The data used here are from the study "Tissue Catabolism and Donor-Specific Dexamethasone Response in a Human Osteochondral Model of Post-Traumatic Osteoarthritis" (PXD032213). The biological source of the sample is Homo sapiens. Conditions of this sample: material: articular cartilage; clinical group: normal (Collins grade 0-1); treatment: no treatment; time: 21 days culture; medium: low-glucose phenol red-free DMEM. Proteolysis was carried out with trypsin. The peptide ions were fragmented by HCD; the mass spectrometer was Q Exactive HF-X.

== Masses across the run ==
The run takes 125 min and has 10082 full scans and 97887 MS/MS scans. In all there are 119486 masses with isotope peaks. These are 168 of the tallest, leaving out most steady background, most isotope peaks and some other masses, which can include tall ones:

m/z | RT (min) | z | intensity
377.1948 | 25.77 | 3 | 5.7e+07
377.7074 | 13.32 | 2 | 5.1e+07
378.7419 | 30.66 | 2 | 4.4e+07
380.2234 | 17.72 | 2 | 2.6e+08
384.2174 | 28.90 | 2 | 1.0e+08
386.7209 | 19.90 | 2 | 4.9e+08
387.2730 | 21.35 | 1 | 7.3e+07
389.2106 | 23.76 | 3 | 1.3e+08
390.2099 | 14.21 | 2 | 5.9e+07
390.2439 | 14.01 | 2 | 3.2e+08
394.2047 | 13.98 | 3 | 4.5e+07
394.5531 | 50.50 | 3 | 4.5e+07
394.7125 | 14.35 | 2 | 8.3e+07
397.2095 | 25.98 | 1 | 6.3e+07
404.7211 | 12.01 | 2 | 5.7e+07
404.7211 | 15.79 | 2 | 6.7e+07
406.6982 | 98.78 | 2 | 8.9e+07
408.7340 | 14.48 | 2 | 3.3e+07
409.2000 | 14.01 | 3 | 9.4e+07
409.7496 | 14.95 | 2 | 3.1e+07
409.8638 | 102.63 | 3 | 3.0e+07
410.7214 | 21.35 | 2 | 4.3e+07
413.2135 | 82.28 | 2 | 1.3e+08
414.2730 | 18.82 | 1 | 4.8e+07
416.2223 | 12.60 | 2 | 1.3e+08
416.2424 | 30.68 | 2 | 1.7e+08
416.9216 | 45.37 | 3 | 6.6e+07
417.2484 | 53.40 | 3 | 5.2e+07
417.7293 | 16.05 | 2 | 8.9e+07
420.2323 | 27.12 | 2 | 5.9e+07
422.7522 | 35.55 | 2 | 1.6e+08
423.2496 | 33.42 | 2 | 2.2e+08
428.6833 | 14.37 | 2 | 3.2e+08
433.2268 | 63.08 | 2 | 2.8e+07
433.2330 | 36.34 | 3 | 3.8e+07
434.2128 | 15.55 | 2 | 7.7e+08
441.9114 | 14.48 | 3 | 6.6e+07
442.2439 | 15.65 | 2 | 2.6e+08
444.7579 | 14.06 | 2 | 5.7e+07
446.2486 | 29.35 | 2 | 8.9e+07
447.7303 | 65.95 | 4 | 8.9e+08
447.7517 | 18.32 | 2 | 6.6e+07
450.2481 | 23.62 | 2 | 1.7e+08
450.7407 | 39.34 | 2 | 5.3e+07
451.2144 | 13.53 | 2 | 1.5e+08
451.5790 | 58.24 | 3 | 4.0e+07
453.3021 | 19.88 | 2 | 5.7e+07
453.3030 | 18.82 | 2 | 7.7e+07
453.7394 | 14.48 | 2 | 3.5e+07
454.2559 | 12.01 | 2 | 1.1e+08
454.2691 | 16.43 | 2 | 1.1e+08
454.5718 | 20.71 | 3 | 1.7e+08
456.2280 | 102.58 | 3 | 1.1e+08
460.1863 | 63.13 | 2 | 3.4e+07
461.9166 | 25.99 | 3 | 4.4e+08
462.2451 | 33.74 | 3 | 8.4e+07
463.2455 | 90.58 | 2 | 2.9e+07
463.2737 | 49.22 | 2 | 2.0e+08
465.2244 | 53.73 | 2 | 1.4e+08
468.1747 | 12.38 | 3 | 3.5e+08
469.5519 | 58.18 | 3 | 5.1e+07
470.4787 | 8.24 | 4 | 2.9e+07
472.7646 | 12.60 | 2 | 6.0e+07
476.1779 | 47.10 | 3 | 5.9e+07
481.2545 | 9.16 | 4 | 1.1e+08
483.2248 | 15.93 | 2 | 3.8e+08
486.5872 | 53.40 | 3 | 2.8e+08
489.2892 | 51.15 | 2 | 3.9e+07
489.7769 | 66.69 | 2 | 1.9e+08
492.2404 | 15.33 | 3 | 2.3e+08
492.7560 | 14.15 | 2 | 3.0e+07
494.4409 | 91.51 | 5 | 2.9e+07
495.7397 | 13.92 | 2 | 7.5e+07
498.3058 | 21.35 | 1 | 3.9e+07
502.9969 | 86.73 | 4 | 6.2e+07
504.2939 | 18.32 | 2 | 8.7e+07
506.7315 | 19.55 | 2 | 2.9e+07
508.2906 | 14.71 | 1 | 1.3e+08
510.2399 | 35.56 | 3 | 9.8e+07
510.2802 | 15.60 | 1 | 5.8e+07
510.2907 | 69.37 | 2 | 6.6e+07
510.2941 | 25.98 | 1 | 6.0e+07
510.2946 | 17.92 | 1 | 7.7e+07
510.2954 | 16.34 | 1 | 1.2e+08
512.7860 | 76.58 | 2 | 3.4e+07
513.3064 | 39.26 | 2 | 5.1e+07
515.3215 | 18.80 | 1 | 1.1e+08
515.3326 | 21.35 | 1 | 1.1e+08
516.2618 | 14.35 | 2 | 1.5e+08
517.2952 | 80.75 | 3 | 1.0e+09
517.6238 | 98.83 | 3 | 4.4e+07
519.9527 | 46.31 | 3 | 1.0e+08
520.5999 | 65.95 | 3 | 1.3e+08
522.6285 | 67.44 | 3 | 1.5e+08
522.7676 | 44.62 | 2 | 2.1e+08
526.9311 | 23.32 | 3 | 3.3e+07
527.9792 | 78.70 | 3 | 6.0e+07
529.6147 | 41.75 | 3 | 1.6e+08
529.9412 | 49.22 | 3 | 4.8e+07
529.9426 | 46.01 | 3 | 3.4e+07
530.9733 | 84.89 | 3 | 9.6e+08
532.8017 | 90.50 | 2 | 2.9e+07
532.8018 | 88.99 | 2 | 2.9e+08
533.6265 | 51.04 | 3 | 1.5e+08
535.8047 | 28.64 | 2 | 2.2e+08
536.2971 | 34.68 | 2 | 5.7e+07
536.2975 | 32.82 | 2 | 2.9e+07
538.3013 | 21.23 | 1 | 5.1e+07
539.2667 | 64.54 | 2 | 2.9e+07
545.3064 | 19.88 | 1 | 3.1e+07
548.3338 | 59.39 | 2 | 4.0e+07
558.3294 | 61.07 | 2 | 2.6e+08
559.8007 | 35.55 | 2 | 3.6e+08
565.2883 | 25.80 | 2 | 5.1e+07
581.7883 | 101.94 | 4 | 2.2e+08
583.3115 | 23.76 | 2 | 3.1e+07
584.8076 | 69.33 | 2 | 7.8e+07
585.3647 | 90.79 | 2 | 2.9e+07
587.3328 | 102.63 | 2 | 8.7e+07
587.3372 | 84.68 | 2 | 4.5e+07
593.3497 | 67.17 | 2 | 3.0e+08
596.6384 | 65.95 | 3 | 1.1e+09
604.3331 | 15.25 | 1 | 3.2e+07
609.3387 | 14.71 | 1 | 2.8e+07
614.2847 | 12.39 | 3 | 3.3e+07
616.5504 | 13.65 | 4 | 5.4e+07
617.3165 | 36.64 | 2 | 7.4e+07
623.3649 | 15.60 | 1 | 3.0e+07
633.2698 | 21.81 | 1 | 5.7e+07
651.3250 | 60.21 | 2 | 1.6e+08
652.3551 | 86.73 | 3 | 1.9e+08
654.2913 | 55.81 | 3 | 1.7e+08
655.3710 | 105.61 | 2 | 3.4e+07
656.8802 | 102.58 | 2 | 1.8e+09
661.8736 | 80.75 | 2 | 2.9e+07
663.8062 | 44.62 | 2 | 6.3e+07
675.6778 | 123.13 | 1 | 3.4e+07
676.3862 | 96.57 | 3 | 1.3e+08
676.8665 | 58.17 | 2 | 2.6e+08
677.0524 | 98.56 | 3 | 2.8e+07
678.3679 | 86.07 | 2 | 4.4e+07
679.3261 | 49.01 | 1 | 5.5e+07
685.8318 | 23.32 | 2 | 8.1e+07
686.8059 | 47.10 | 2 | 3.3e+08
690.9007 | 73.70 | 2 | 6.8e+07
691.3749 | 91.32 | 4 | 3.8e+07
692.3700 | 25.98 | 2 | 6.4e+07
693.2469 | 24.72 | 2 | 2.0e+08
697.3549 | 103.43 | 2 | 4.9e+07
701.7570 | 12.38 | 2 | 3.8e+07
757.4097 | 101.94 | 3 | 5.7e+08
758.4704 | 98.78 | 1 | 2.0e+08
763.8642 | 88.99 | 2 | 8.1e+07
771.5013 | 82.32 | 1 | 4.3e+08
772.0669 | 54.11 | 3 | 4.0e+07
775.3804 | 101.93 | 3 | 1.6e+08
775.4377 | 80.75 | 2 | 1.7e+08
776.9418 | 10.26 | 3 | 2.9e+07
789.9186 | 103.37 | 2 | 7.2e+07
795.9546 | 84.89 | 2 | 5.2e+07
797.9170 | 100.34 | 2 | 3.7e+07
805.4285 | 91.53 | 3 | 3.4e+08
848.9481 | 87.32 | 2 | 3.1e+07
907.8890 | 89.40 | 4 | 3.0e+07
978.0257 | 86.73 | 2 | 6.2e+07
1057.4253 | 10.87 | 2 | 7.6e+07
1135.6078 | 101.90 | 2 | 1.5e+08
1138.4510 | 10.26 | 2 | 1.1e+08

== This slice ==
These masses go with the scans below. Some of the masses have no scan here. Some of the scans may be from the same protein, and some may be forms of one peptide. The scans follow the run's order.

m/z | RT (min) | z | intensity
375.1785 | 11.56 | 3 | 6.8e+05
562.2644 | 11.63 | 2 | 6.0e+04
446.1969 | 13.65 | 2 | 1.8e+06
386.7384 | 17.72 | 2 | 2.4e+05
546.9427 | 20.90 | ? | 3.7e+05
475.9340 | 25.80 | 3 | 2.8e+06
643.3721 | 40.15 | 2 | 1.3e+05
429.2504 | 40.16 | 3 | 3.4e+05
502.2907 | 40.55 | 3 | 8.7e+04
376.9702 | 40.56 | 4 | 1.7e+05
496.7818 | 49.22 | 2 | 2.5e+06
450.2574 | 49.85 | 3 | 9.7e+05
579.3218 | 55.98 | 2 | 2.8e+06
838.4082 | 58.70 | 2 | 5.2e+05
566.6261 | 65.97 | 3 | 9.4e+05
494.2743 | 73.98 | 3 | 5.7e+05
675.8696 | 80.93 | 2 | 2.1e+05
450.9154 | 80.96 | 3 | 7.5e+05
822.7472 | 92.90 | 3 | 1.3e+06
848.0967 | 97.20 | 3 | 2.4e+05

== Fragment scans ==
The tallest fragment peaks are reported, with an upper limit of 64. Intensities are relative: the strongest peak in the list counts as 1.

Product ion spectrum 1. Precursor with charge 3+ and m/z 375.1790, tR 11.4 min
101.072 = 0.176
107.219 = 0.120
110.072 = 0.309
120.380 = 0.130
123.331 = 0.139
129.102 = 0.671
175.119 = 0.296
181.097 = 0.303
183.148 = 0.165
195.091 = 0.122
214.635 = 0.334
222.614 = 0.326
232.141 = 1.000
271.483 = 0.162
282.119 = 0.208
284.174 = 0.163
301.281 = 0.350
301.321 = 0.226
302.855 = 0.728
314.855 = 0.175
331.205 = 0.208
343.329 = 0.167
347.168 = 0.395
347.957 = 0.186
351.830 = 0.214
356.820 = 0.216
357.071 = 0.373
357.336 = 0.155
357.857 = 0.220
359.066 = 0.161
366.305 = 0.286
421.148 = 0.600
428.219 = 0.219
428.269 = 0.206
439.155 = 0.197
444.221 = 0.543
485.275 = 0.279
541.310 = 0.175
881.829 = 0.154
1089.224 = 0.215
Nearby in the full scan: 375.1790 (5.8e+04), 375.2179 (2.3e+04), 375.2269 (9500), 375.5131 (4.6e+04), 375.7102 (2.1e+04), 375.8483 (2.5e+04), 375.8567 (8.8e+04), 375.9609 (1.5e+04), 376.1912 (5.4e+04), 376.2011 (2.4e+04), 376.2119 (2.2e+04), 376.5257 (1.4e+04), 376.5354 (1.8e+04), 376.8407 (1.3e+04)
Candidate: EGHDLQPDGR
Est. probability: 99%
Assigned peaks: immonium Q 101.072, immonium H 110.072, y1 175.119, y4(2+) 222.614, y2 232.141, y3 347.168, b4-H2O 421.148, b4 439.155, y4 444.221

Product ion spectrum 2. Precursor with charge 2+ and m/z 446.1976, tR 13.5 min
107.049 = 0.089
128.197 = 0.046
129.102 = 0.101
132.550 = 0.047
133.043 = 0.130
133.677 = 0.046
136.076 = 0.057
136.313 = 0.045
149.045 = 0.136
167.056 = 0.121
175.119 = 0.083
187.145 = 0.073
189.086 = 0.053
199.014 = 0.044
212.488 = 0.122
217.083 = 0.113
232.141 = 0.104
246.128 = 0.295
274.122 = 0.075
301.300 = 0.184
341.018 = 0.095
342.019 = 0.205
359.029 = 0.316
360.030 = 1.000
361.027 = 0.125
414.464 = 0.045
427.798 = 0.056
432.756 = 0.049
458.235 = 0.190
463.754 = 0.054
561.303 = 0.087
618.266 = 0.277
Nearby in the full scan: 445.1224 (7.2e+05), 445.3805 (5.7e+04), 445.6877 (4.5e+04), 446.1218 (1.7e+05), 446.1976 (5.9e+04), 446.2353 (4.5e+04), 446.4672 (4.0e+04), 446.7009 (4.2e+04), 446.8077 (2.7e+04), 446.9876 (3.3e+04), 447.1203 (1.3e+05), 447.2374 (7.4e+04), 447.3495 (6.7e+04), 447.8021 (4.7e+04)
Candidate: C(cam)LC(cam)PEGR
Est. probability: 95%
Assigned peaks: a1 133.043, y1 175.119, y2 232.141, a2 246.128, b2 274.122, y4 458.235, y5 618.266

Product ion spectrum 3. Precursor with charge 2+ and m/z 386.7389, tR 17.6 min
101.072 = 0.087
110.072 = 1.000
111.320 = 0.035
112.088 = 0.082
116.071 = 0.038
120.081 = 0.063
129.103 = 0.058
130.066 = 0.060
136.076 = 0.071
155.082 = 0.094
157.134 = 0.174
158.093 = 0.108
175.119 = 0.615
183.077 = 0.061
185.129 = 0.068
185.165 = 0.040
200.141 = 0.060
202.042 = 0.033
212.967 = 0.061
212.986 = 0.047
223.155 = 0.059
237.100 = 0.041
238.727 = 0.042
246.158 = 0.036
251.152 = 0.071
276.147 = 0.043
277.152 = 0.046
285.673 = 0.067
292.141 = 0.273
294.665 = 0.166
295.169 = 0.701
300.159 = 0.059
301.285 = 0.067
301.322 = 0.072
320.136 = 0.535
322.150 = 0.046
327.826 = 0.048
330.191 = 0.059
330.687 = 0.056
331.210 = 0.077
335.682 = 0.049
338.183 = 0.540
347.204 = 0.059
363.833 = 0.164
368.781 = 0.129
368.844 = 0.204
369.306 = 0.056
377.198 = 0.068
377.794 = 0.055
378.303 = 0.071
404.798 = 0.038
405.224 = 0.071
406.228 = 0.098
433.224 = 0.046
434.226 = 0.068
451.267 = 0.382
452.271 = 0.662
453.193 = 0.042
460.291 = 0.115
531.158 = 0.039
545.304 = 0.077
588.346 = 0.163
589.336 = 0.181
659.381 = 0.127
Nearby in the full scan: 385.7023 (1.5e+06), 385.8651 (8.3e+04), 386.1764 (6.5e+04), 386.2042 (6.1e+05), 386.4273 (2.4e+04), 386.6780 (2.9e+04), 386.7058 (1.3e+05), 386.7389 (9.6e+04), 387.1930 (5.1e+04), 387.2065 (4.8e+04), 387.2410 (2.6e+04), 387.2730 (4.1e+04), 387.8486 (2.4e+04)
Candidate: LAQLTAR
Est. probability: 99%
Assigned peaks: immonium Q 101.072, immonium R-NH3 112.088, a2 157.134, y1-NH3 158.093, y1 175.119, b2 185.129, y2 246.158, y5-H2O(2+) 285.673, y6(2+) 330.191, y3 347.204, y4 460.291, y5 588.346, y6 659.381

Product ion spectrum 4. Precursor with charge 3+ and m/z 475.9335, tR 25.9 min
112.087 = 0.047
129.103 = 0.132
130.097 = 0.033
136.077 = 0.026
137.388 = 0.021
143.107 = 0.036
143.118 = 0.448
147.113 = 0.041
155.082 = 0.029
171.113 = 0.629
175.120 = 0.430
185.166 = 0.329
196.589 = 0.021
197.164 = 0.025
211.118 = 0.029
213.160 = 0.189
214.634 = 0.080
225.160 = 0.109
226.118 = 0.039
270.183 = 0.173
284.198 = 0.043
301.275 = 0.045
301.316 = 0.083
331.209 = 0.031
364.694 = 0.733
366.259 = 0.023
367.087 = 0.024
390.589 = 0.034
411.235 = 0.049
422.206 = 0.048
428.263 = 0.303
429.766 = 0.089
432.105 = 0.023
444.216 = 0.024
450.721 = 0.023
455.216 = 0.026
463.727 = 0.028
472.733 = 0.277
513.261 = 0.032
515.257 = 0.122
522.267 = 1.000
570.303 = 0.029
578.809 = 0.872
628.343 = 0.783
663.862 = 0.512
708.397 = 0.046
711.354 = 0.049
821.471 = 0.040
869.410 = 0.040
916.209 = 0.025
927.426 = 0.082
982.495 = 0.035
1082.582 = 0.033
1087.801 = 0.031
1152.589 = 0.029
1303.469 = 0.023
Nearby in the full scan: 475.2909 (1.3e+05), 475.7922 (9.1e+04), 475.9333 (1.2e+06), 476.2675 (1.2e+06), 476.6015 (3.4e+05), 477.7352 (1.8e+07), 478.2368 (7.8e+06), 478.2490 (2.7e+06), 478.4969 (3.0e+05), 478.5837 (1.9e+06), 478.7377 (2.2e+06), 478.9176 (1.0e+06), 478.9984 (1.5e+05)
Candidate: VAVIVTDGRPQDR
Est. probability: 99%
Assigned peaks: immonium R-NH3 112.087, a2 143.118, b2 171.113, y1 175.120, internal-VI-CO 185.166, internal-VI 213.160, internal-PQ 226.118, b3 270.183, internal-AVI 284.198, y6(2+) 364.694, y7(2+) 422.206, y8-H2O(2+) 463.727, y8(2+) 472.733, y9-H2O(2+) 513.261, y4 515.257, y9(2+) 522.267, y10(2+) 578.809, y11(2+) 628.343, y12(2+) 663.862, y6-NH3 711.354, y8-NH3 927.426

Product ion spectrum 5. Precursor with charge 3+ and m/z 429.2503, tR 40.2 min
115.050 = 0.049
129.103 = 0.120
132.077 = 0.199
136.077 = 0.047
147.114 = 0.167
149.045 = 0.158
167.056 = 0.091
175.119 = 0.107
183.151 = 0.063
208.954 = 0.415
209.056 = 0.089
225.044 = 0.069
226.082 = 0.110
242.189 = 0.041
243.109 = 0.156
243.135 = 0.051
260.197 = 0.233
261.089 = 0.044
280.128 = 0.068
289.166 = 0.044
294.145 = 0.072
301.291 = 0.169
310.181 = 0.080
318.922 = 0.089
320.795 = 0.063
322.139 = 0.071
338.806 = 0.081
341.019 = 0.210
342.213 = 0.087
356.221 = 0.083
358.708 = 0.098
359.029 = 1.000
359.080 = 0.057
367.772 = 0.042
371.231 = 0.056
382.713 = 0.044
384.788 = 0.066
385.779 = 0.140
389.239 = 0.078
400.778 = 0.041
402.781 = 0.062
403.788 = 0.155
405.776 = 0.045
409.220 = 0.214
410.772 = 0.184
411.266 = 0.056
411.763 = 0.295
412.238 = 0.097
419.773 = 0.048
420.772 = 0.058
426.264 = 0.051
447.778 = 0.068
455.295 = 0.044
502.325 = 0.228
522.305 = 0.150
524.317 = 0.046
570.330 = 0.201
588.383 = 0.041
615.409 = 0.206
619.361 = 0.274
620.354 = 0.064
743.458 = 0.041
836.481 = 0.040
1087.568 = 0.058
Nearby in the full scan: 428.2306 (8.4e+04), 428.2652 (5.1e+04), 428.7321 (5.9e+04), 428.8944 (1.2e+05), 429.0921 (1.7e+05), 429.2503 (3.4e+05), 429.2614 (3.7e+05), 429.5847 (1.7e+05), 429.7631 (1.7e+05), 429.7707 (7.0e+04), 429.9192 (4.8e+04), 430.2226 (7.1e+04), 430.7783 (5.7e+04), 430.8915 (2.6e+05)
Candidate: KNVIDPPIYAR
Est. probability: 99%
Assigned peaks: immonium Y 136.077, y1 175.119, y5(2+) 310.181, b3 342.213, y6(2+) 358.708, b7(2+) 382.713, y3 409.220, b4 455.295, y4 522.305, b5 570.330, y5 619.361

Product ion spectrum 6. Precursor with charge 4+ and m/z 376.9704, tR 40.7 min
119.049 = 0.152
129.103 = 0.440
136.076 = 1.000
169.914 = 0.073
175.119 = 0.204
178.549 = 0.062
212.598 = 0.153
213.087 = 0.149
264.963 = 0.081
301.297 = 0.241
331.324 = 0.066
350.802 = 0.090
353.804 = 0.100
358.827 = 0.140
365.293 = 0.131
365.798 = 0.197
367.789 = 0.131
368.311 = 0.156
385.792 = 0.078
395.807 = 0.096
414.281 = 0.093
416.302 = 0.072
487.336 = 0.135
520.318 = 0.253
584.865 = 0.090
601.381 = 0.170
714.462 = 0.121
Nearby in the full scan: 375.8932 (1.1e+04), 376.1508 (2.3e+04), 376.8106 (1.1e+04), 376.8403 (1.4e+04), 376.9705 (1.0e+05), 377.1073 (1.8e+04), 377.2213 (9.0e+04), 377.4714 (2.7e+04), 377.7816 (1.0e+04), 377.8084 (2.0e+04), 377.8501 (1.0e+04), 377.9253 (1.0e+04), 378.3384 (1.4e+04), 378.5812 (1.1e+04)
Candidate: YSSKPDILNAIKR
Est. probability: 99%
Assigned peaks: immonium Y 136.076, y1 175.119, internal-PD 213.087, y7(2+) 414.281, y3 416.302, y4 487.336, y9(2+) 520.318, y5 601.381, y6 714.462

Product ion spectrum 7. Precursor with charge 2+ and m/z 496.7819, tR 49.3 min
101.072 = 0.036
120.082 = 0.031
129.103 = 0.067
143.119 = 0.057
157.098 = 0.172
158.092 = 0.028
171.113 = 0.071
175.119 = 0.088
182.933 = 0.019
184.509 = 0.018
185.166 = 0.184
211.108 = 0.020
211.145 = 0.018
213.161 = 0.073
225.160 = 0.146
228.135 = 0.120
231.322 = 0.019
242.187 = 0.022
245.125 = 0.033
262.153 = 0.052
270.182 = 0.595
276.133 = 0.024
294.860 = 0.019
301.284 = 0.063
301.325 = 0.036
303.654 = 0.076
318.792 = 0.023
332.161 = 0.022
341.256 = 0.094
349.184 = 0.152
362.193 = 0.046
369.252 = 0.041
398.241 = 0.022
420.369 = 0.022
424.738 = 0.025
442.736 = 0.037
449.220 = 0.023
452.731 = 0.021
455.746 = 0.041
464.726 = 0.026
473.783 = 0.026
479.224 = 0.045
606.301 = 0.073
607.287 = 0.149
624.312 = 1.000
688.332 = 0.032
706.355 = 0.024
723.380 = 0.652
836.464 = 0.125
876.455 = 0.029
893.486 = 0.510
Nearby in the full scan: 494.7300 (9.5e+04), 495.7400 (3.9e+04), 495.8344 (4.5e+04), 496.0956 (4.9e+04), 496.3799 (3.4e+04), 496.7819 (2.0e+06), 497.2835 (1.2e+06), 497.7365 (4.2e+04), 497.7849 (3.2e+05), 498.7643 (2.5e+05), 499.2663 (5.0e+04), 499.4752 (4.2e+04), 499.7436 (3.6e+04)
Candidate: VGLVQFSSR
Est. probability: 99%
Assigned peaks: immonium Q 101.072, immonium F 120.082, a2 129.103, internal-GL-CO 143.119, b2 157.098, y1-NH3 158.092, internal-GL 171.113, y1 175.119, internal-LV-CO 185.166, internal-LV 213.161, internal-VQ 228.135, a3 242.187, y2-NH3 245.125, y2 262.153, b3 270.182, internal-QF 276.133, y5-H2O(2+) 303.654, y3-NH3 332.161, a4 341.256, y3 349.184, y6(2+) 362.193, b4 369.252, internal-GLVQ 398.241, y4-NH3 479.224, y5-H2O 606.301, y5-NH3 607.287, y5 624.312, y6-NH3 706.355, y6 723.380, y7 836.464, y8-NH3 876.455, y8 893.486

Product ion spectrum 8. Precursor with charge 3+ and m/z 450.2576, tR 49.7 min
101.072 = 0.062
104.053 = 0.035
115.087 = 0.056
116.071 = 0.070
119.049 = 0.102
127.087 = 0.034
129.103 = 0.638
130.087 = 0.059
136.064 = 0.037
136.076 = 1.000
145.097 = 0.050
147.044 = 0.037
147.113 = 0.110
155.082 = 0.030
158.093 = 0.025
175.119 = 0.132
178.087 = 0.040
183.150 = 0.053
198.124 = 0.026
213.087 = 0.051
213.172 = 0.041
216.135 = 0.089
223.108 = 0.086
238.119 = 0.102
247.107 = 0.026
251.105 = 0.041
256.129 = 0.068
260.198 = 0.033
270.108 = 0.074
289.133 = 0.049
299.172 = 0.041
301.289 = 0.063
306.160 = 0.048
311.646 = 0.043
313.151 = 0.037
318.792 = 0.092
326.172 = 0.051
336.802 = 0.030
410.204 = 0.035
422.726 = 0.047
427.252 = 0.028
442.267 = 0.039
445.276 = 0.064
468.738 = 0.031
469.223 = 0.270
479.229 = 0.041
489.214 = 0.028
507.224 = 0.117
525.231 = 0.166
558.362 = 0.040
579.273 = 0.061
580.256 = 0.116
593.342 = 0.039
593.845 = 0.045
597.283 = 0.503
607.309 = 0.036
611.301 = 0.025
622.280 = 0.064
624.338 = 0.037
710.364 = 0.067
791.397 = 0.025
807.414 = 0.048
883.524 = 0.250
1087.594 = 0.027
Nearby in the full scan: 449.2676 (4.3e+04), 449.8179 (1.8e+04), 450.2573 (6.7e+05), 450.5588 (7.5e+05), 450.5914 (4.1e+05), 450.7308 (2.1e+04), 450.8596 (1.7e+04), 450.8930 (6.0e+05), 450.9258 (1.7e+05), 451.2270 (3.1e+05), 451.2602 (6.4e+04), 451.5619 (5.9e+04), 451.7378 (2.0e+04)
Against scan 6, this peptide measures about 156.10 Da lighter. Moved by the same mass, divided by the ion's charge: that scan's y3 to 260.198 (y2 here), y5 to 445.276 (y4 here), y6 to 558.362 (y5 here), y9(2+) to 442.267 (y8(2+) here).
Candidate: YSSKPDILNAIK
Est. probability: 99%
Assigned peaks: y1-H2O 129.103, y1-NH3 130.087, immonium Y 136.076, y1 147.113, a2 223.108, b2 251.105, y2 260.198, internal-LNA 299.172, internal-PDI 326.172, y8(2+) 442.267, y4 445.276, y5 558.362, y11(2+) 593.342, y11(2+) isotope 593.845, internal-PDILNA 624.338, b7 791.397, y8 883.524

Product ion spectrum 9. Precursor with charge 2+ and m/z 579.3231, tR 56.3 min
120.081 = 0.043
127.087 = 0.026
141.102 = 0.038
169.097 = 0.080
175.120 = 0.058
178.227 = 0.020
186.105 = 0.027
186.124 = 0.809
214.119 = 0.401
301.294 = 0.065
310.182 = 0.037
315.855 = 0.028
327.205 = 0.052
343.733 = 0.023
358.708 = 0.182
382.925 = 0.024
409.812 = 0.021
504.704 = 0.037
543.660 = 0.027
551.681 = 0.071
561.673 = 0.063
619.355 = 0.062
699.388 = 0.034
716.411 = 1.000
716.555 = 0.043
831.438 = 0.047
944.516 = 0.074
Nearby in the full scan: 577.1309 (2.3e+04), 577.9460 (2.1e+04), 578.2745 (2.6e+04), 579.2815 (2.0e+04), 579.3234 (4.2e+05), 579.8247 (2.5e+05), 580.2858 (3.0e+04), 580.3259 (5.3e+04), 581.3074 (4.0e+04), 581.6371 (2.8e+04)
Compared with scan 5, this peptide measures about 128.10 Da lighter. The peaks in common include that scan's y1, y5, y5(2+) and y6(2+). Moved by the same mass: scan 5's b3 to 214.119 (b2 here), b4 to 327.205 (b3 here).
Candidate: NVIDPPIYAR
Est. probability: 99%
Assigned peaks: y1 175.120, a2 186.124, b2 214.119, y5(2+) 310.182, b3 327.205, y6(2+) 358.708, y5 619.355, y6-NH3 699.388, y6 716.411, y7 831.438, y8 944.516

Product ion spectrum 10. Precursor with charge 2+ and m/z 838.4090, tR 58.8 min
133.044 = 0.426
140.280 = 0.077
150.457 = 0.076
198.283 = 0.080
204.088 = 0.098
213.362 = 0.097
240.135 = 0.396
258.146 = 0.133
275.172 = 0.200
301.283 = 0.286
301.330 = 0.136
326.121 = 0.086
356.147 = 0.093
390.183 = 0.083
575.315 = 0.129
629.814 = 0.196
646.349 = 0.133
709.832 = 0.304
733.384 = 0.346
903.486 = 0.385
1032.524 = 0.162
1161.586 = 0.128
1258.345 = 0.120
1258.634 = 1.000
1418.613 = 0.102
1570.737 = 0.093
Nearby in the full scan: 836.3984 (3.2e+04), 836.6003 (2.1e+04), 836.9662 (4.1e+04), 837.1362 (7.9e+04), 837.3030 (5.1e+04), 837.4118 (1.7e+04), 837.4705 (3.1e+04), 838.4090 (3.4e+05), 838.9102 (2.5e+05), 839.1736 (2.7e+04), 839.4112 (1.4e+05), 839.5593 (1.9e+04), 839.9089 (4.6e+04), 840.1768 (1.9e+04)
Candidate: GSIC(cam)PEEGISAGTELR
Est. probability: 99%
Assigned peaks: immonium C(cam) 133.044, b3-H2O 240.135, b3 258.146, internal-PEE 356.147, y5 575.315, y12(2+) 629.814, y6 646.349, y13(2+) 709.832, y7 733.384, y9 903.486, y10 1032.524, y11 1161.586, y12 1258.634

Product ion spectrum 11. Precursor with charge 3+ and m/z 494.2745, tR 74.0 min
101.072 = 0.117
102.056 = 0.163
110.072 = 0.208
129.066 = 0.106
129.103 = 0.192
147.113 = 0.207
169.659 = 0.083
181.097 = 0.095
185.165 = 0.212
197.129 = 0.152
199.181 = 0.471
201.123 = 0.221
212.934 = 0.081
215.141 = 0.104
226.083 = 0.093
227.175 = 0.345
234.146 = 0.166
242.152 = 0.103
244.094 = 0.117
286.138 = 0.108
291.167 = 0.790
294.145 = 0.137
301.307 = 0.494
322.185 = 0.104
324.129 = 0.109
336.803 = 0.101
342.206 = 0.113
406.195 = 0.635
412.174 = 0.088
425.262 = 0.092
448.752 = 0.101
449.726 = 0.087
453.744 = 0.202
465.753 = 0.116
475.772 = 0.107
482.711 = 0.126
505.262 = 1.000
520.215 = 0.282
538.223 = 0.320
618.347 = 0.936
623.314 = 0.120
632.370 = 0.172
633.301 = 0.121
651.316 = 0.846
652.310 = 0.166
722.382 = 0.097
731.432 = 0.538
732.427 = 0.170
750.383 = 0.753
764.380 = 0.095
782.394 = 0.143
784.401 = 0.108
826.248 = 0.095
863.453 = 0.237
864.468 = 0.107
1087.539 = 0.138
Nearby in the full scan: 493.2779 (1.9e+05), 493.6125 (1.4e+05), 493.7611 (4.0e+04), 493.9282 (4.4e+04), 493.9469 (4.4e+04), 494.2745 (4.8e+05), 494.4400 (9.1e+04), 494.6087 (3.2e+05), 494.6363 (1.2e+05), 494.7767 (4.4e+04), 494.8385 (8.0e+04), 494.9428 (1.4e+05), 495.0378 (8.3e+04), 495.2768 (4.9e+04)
Candidate: EGHVDLVLLVDGSK
Est. probability: 99%
Assigned peaks: a1 102.056, immonium H 110.072, y1-H2O 129.103, y1 147.113, internal-LL-CO 199.181, internal-LL 227.175, y2 234.146, y3 291.167, b3 324.129, y4 406.195, y5 505.262, b5-H2O 520.215, b5 538.223, y6 618.347, a6 623.314, b6-H2O 633.301, b6 651.316, a7 722.382, y7 731.432, b7 750.383, b8 863.453

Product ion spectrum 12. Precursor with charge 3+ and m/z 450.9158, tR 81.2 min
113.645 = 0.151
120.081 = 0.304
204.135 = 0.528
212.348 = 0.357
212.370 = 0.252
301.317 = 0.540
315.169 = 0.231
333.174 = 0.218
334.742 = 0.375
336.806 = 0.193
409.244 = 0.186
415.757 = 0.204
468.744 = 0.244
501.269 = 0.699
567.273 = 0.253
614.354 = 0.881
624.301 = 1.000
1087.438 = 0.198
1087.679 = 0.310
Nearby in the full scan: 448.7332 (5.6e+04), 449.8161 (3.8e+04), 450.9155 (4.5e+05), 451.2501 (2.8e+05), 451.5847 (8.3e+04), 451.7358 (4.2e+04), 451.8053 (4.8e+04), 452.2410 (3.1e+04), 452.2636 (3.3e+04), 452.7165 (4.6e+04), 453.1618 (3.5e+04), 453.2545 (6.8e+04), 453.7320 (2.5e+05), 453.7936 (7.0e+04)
Candidate: KSVADLLGSFEGK
Est. probability: 99%
Assigned peaks: immonium F 120.081, y2 204.135, y3-H2O 315.169, y3 333.174, b5 501.269, y5 567.273, b6 614.354, y6 624.301

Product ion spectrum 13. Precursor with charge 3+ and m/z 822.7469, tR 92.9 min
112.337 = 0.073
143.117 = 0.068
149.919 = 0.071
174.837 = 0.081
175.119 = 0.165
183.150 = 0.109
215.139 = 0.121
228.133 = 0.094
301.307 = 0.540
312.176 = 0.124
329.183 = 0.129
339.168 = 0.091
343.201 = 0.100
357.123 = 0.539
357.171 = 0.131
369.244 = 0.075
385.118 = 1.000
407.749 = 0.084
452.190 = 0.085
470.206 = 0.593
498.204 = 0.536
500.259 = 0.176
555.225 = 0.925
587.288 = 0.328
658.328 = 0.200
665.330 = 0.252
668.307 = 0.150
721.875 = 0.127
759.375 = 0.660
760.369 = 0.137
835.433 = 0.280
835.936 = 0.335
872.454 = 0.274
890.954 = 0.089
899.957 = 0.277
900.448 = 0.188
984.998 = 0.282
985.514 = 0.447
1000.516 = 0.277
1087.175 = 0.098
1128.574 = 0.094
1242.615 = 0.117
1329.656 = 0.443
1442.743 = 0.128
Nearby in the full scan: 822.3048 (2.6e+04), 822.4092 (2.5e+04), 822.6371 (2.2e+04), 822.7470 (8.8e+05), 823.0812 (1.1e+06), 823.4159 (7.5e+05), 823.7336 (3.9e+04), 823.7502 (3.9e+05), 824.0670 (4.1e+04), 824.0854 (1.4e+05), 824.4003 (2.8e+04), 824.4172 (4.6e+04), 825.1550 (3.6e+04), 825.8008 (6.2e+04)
Candidate: C(pyrocam)SGPLGIEGGIISNQQITASSTHR
Est. probability: 70%
Runners-up: something unlisted (prob. 30%)
Assigned peaks: y1 175.119, internal-IT 215.139, internal-GGI 228.133, y2 312.176, internal-QIT 343.201, a4 357.123, b4 385.118, a5 470.206, b5 498.204, y4 500.259, b6 555.225, y5 587.288, y6 658.328, y12(2+) 665.330, b7 668.307, y13(2+) 721.875, y7 759.375, y16(2+) 835.433, y16(2+) isotope 835.936, y8 872.454, y17-H2O(2+) 890.954, y17(2+) 899.957, y19(2+) 984.998, y9 1000.516, y10 1128.574, y11 1242.615, y12 1329.656, y13 1442.743

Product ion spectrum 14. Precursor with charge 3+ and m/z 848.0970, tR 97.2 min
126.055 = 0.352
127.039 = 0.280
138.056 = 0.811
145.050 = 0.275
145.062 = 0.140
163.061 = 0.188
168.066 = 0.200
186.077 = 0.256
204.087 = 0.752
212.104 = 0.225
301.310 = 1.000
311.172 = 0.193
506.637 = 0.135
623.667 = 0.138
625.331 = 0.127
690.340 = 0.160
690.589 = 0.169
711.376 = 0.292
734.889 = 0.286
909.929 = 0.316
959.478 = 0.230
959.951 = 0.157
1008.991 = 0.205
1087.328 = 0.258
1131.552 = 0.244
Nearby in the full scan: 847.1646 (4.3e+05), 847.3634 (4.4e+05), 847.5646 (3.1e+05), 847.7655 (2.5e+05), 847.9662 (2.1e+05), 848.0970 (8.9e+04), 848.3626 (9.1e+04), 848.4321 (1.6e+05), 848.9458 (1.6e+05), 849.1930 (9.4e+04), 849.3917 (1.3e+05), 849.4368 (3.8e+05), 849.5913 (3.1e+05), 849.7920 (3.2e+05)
Candidate: SGAPNVVVVMVDGWPTDKVEEASR
Est. probability: 90%
Assigned peaks: b2 145.062, b7 625.331, y6 690.340, y16(2+) 909.929, y17(2+) 959.478, y18(2+) 1008.991, y10 1131.552

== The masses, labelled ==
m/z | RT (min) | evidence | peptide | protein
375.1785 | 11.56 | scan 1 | EGHDLQPDGR | MATN4
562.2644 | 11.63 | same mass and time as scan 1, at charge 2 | EGHDLQPDGR | MATN4
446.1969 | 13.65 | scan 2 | C(cam)LC(cam)PEGR | MATN4
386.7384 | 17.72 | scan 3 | LAQLTAR | MATN4
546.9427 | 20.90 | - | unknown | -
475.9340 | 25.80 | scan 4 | VAVIVTDGRPQDR | MATN4
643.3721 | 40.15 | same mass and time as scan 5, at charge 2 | KNVIDPPIYAR | EDIL3
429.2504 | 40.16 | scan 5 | KNVIDPPIYAR | EDIL3
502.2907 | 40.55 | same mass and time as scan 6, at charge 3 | YSSKPDILNAIKR | VIT
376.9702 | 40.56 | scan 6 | YSSKPDILNAIKR | VIT
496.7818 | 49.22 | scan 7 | VGLVQFSSR | MATN4
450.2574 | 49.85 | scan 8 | YSSKPDILNAIK | VIT
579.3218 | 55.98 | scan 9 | NVIDPPIYAR | EDIL3
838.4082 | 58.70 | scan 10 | GSIC(cam)PEEGISAGTELR | MATN4
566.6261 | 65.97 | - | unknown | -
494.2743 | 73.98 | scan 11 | EGHVDLVLLVDGSK | MATN4
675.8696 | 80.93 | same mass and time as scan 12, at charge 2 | KSVADLLGSFEGK | CCDC80
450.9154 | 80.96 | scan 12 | KSVADLLGSFEGK | CCDC80
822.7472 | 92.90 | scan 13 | C(pyrocam)SGPLGIEGGIISNQQITASSTHR (uncertain) | EDIL3, if the peptide is right
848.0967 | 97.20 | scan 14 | SGAPNVVVVMVDGWPTDKVEEASR | VIT

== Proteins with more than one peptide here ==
- Scans 1, 2, 3, 4, 7, 10 and 11: 7 peptides of Matrilin-4 (MATN4, O95460). These scans cover residues 141-153, 325-334, 362-368, 382-395, 425-433, 563-578 and 604-610 of its 622 residues.
- Scans 5 and 9: 2 peptides of EGF-like repeat and discoidin I-like domain-containing protein 3 (EDIL3, O43854). These scans cover residues 444-454 of its 480 residues. Scan 13 may belong here too.
- Scans 6, 8 and 14: 3 peptides of Vitrin (VIT, Q6UXI7). These scans cover residues 392-415 and 552-564 of its 678 residues.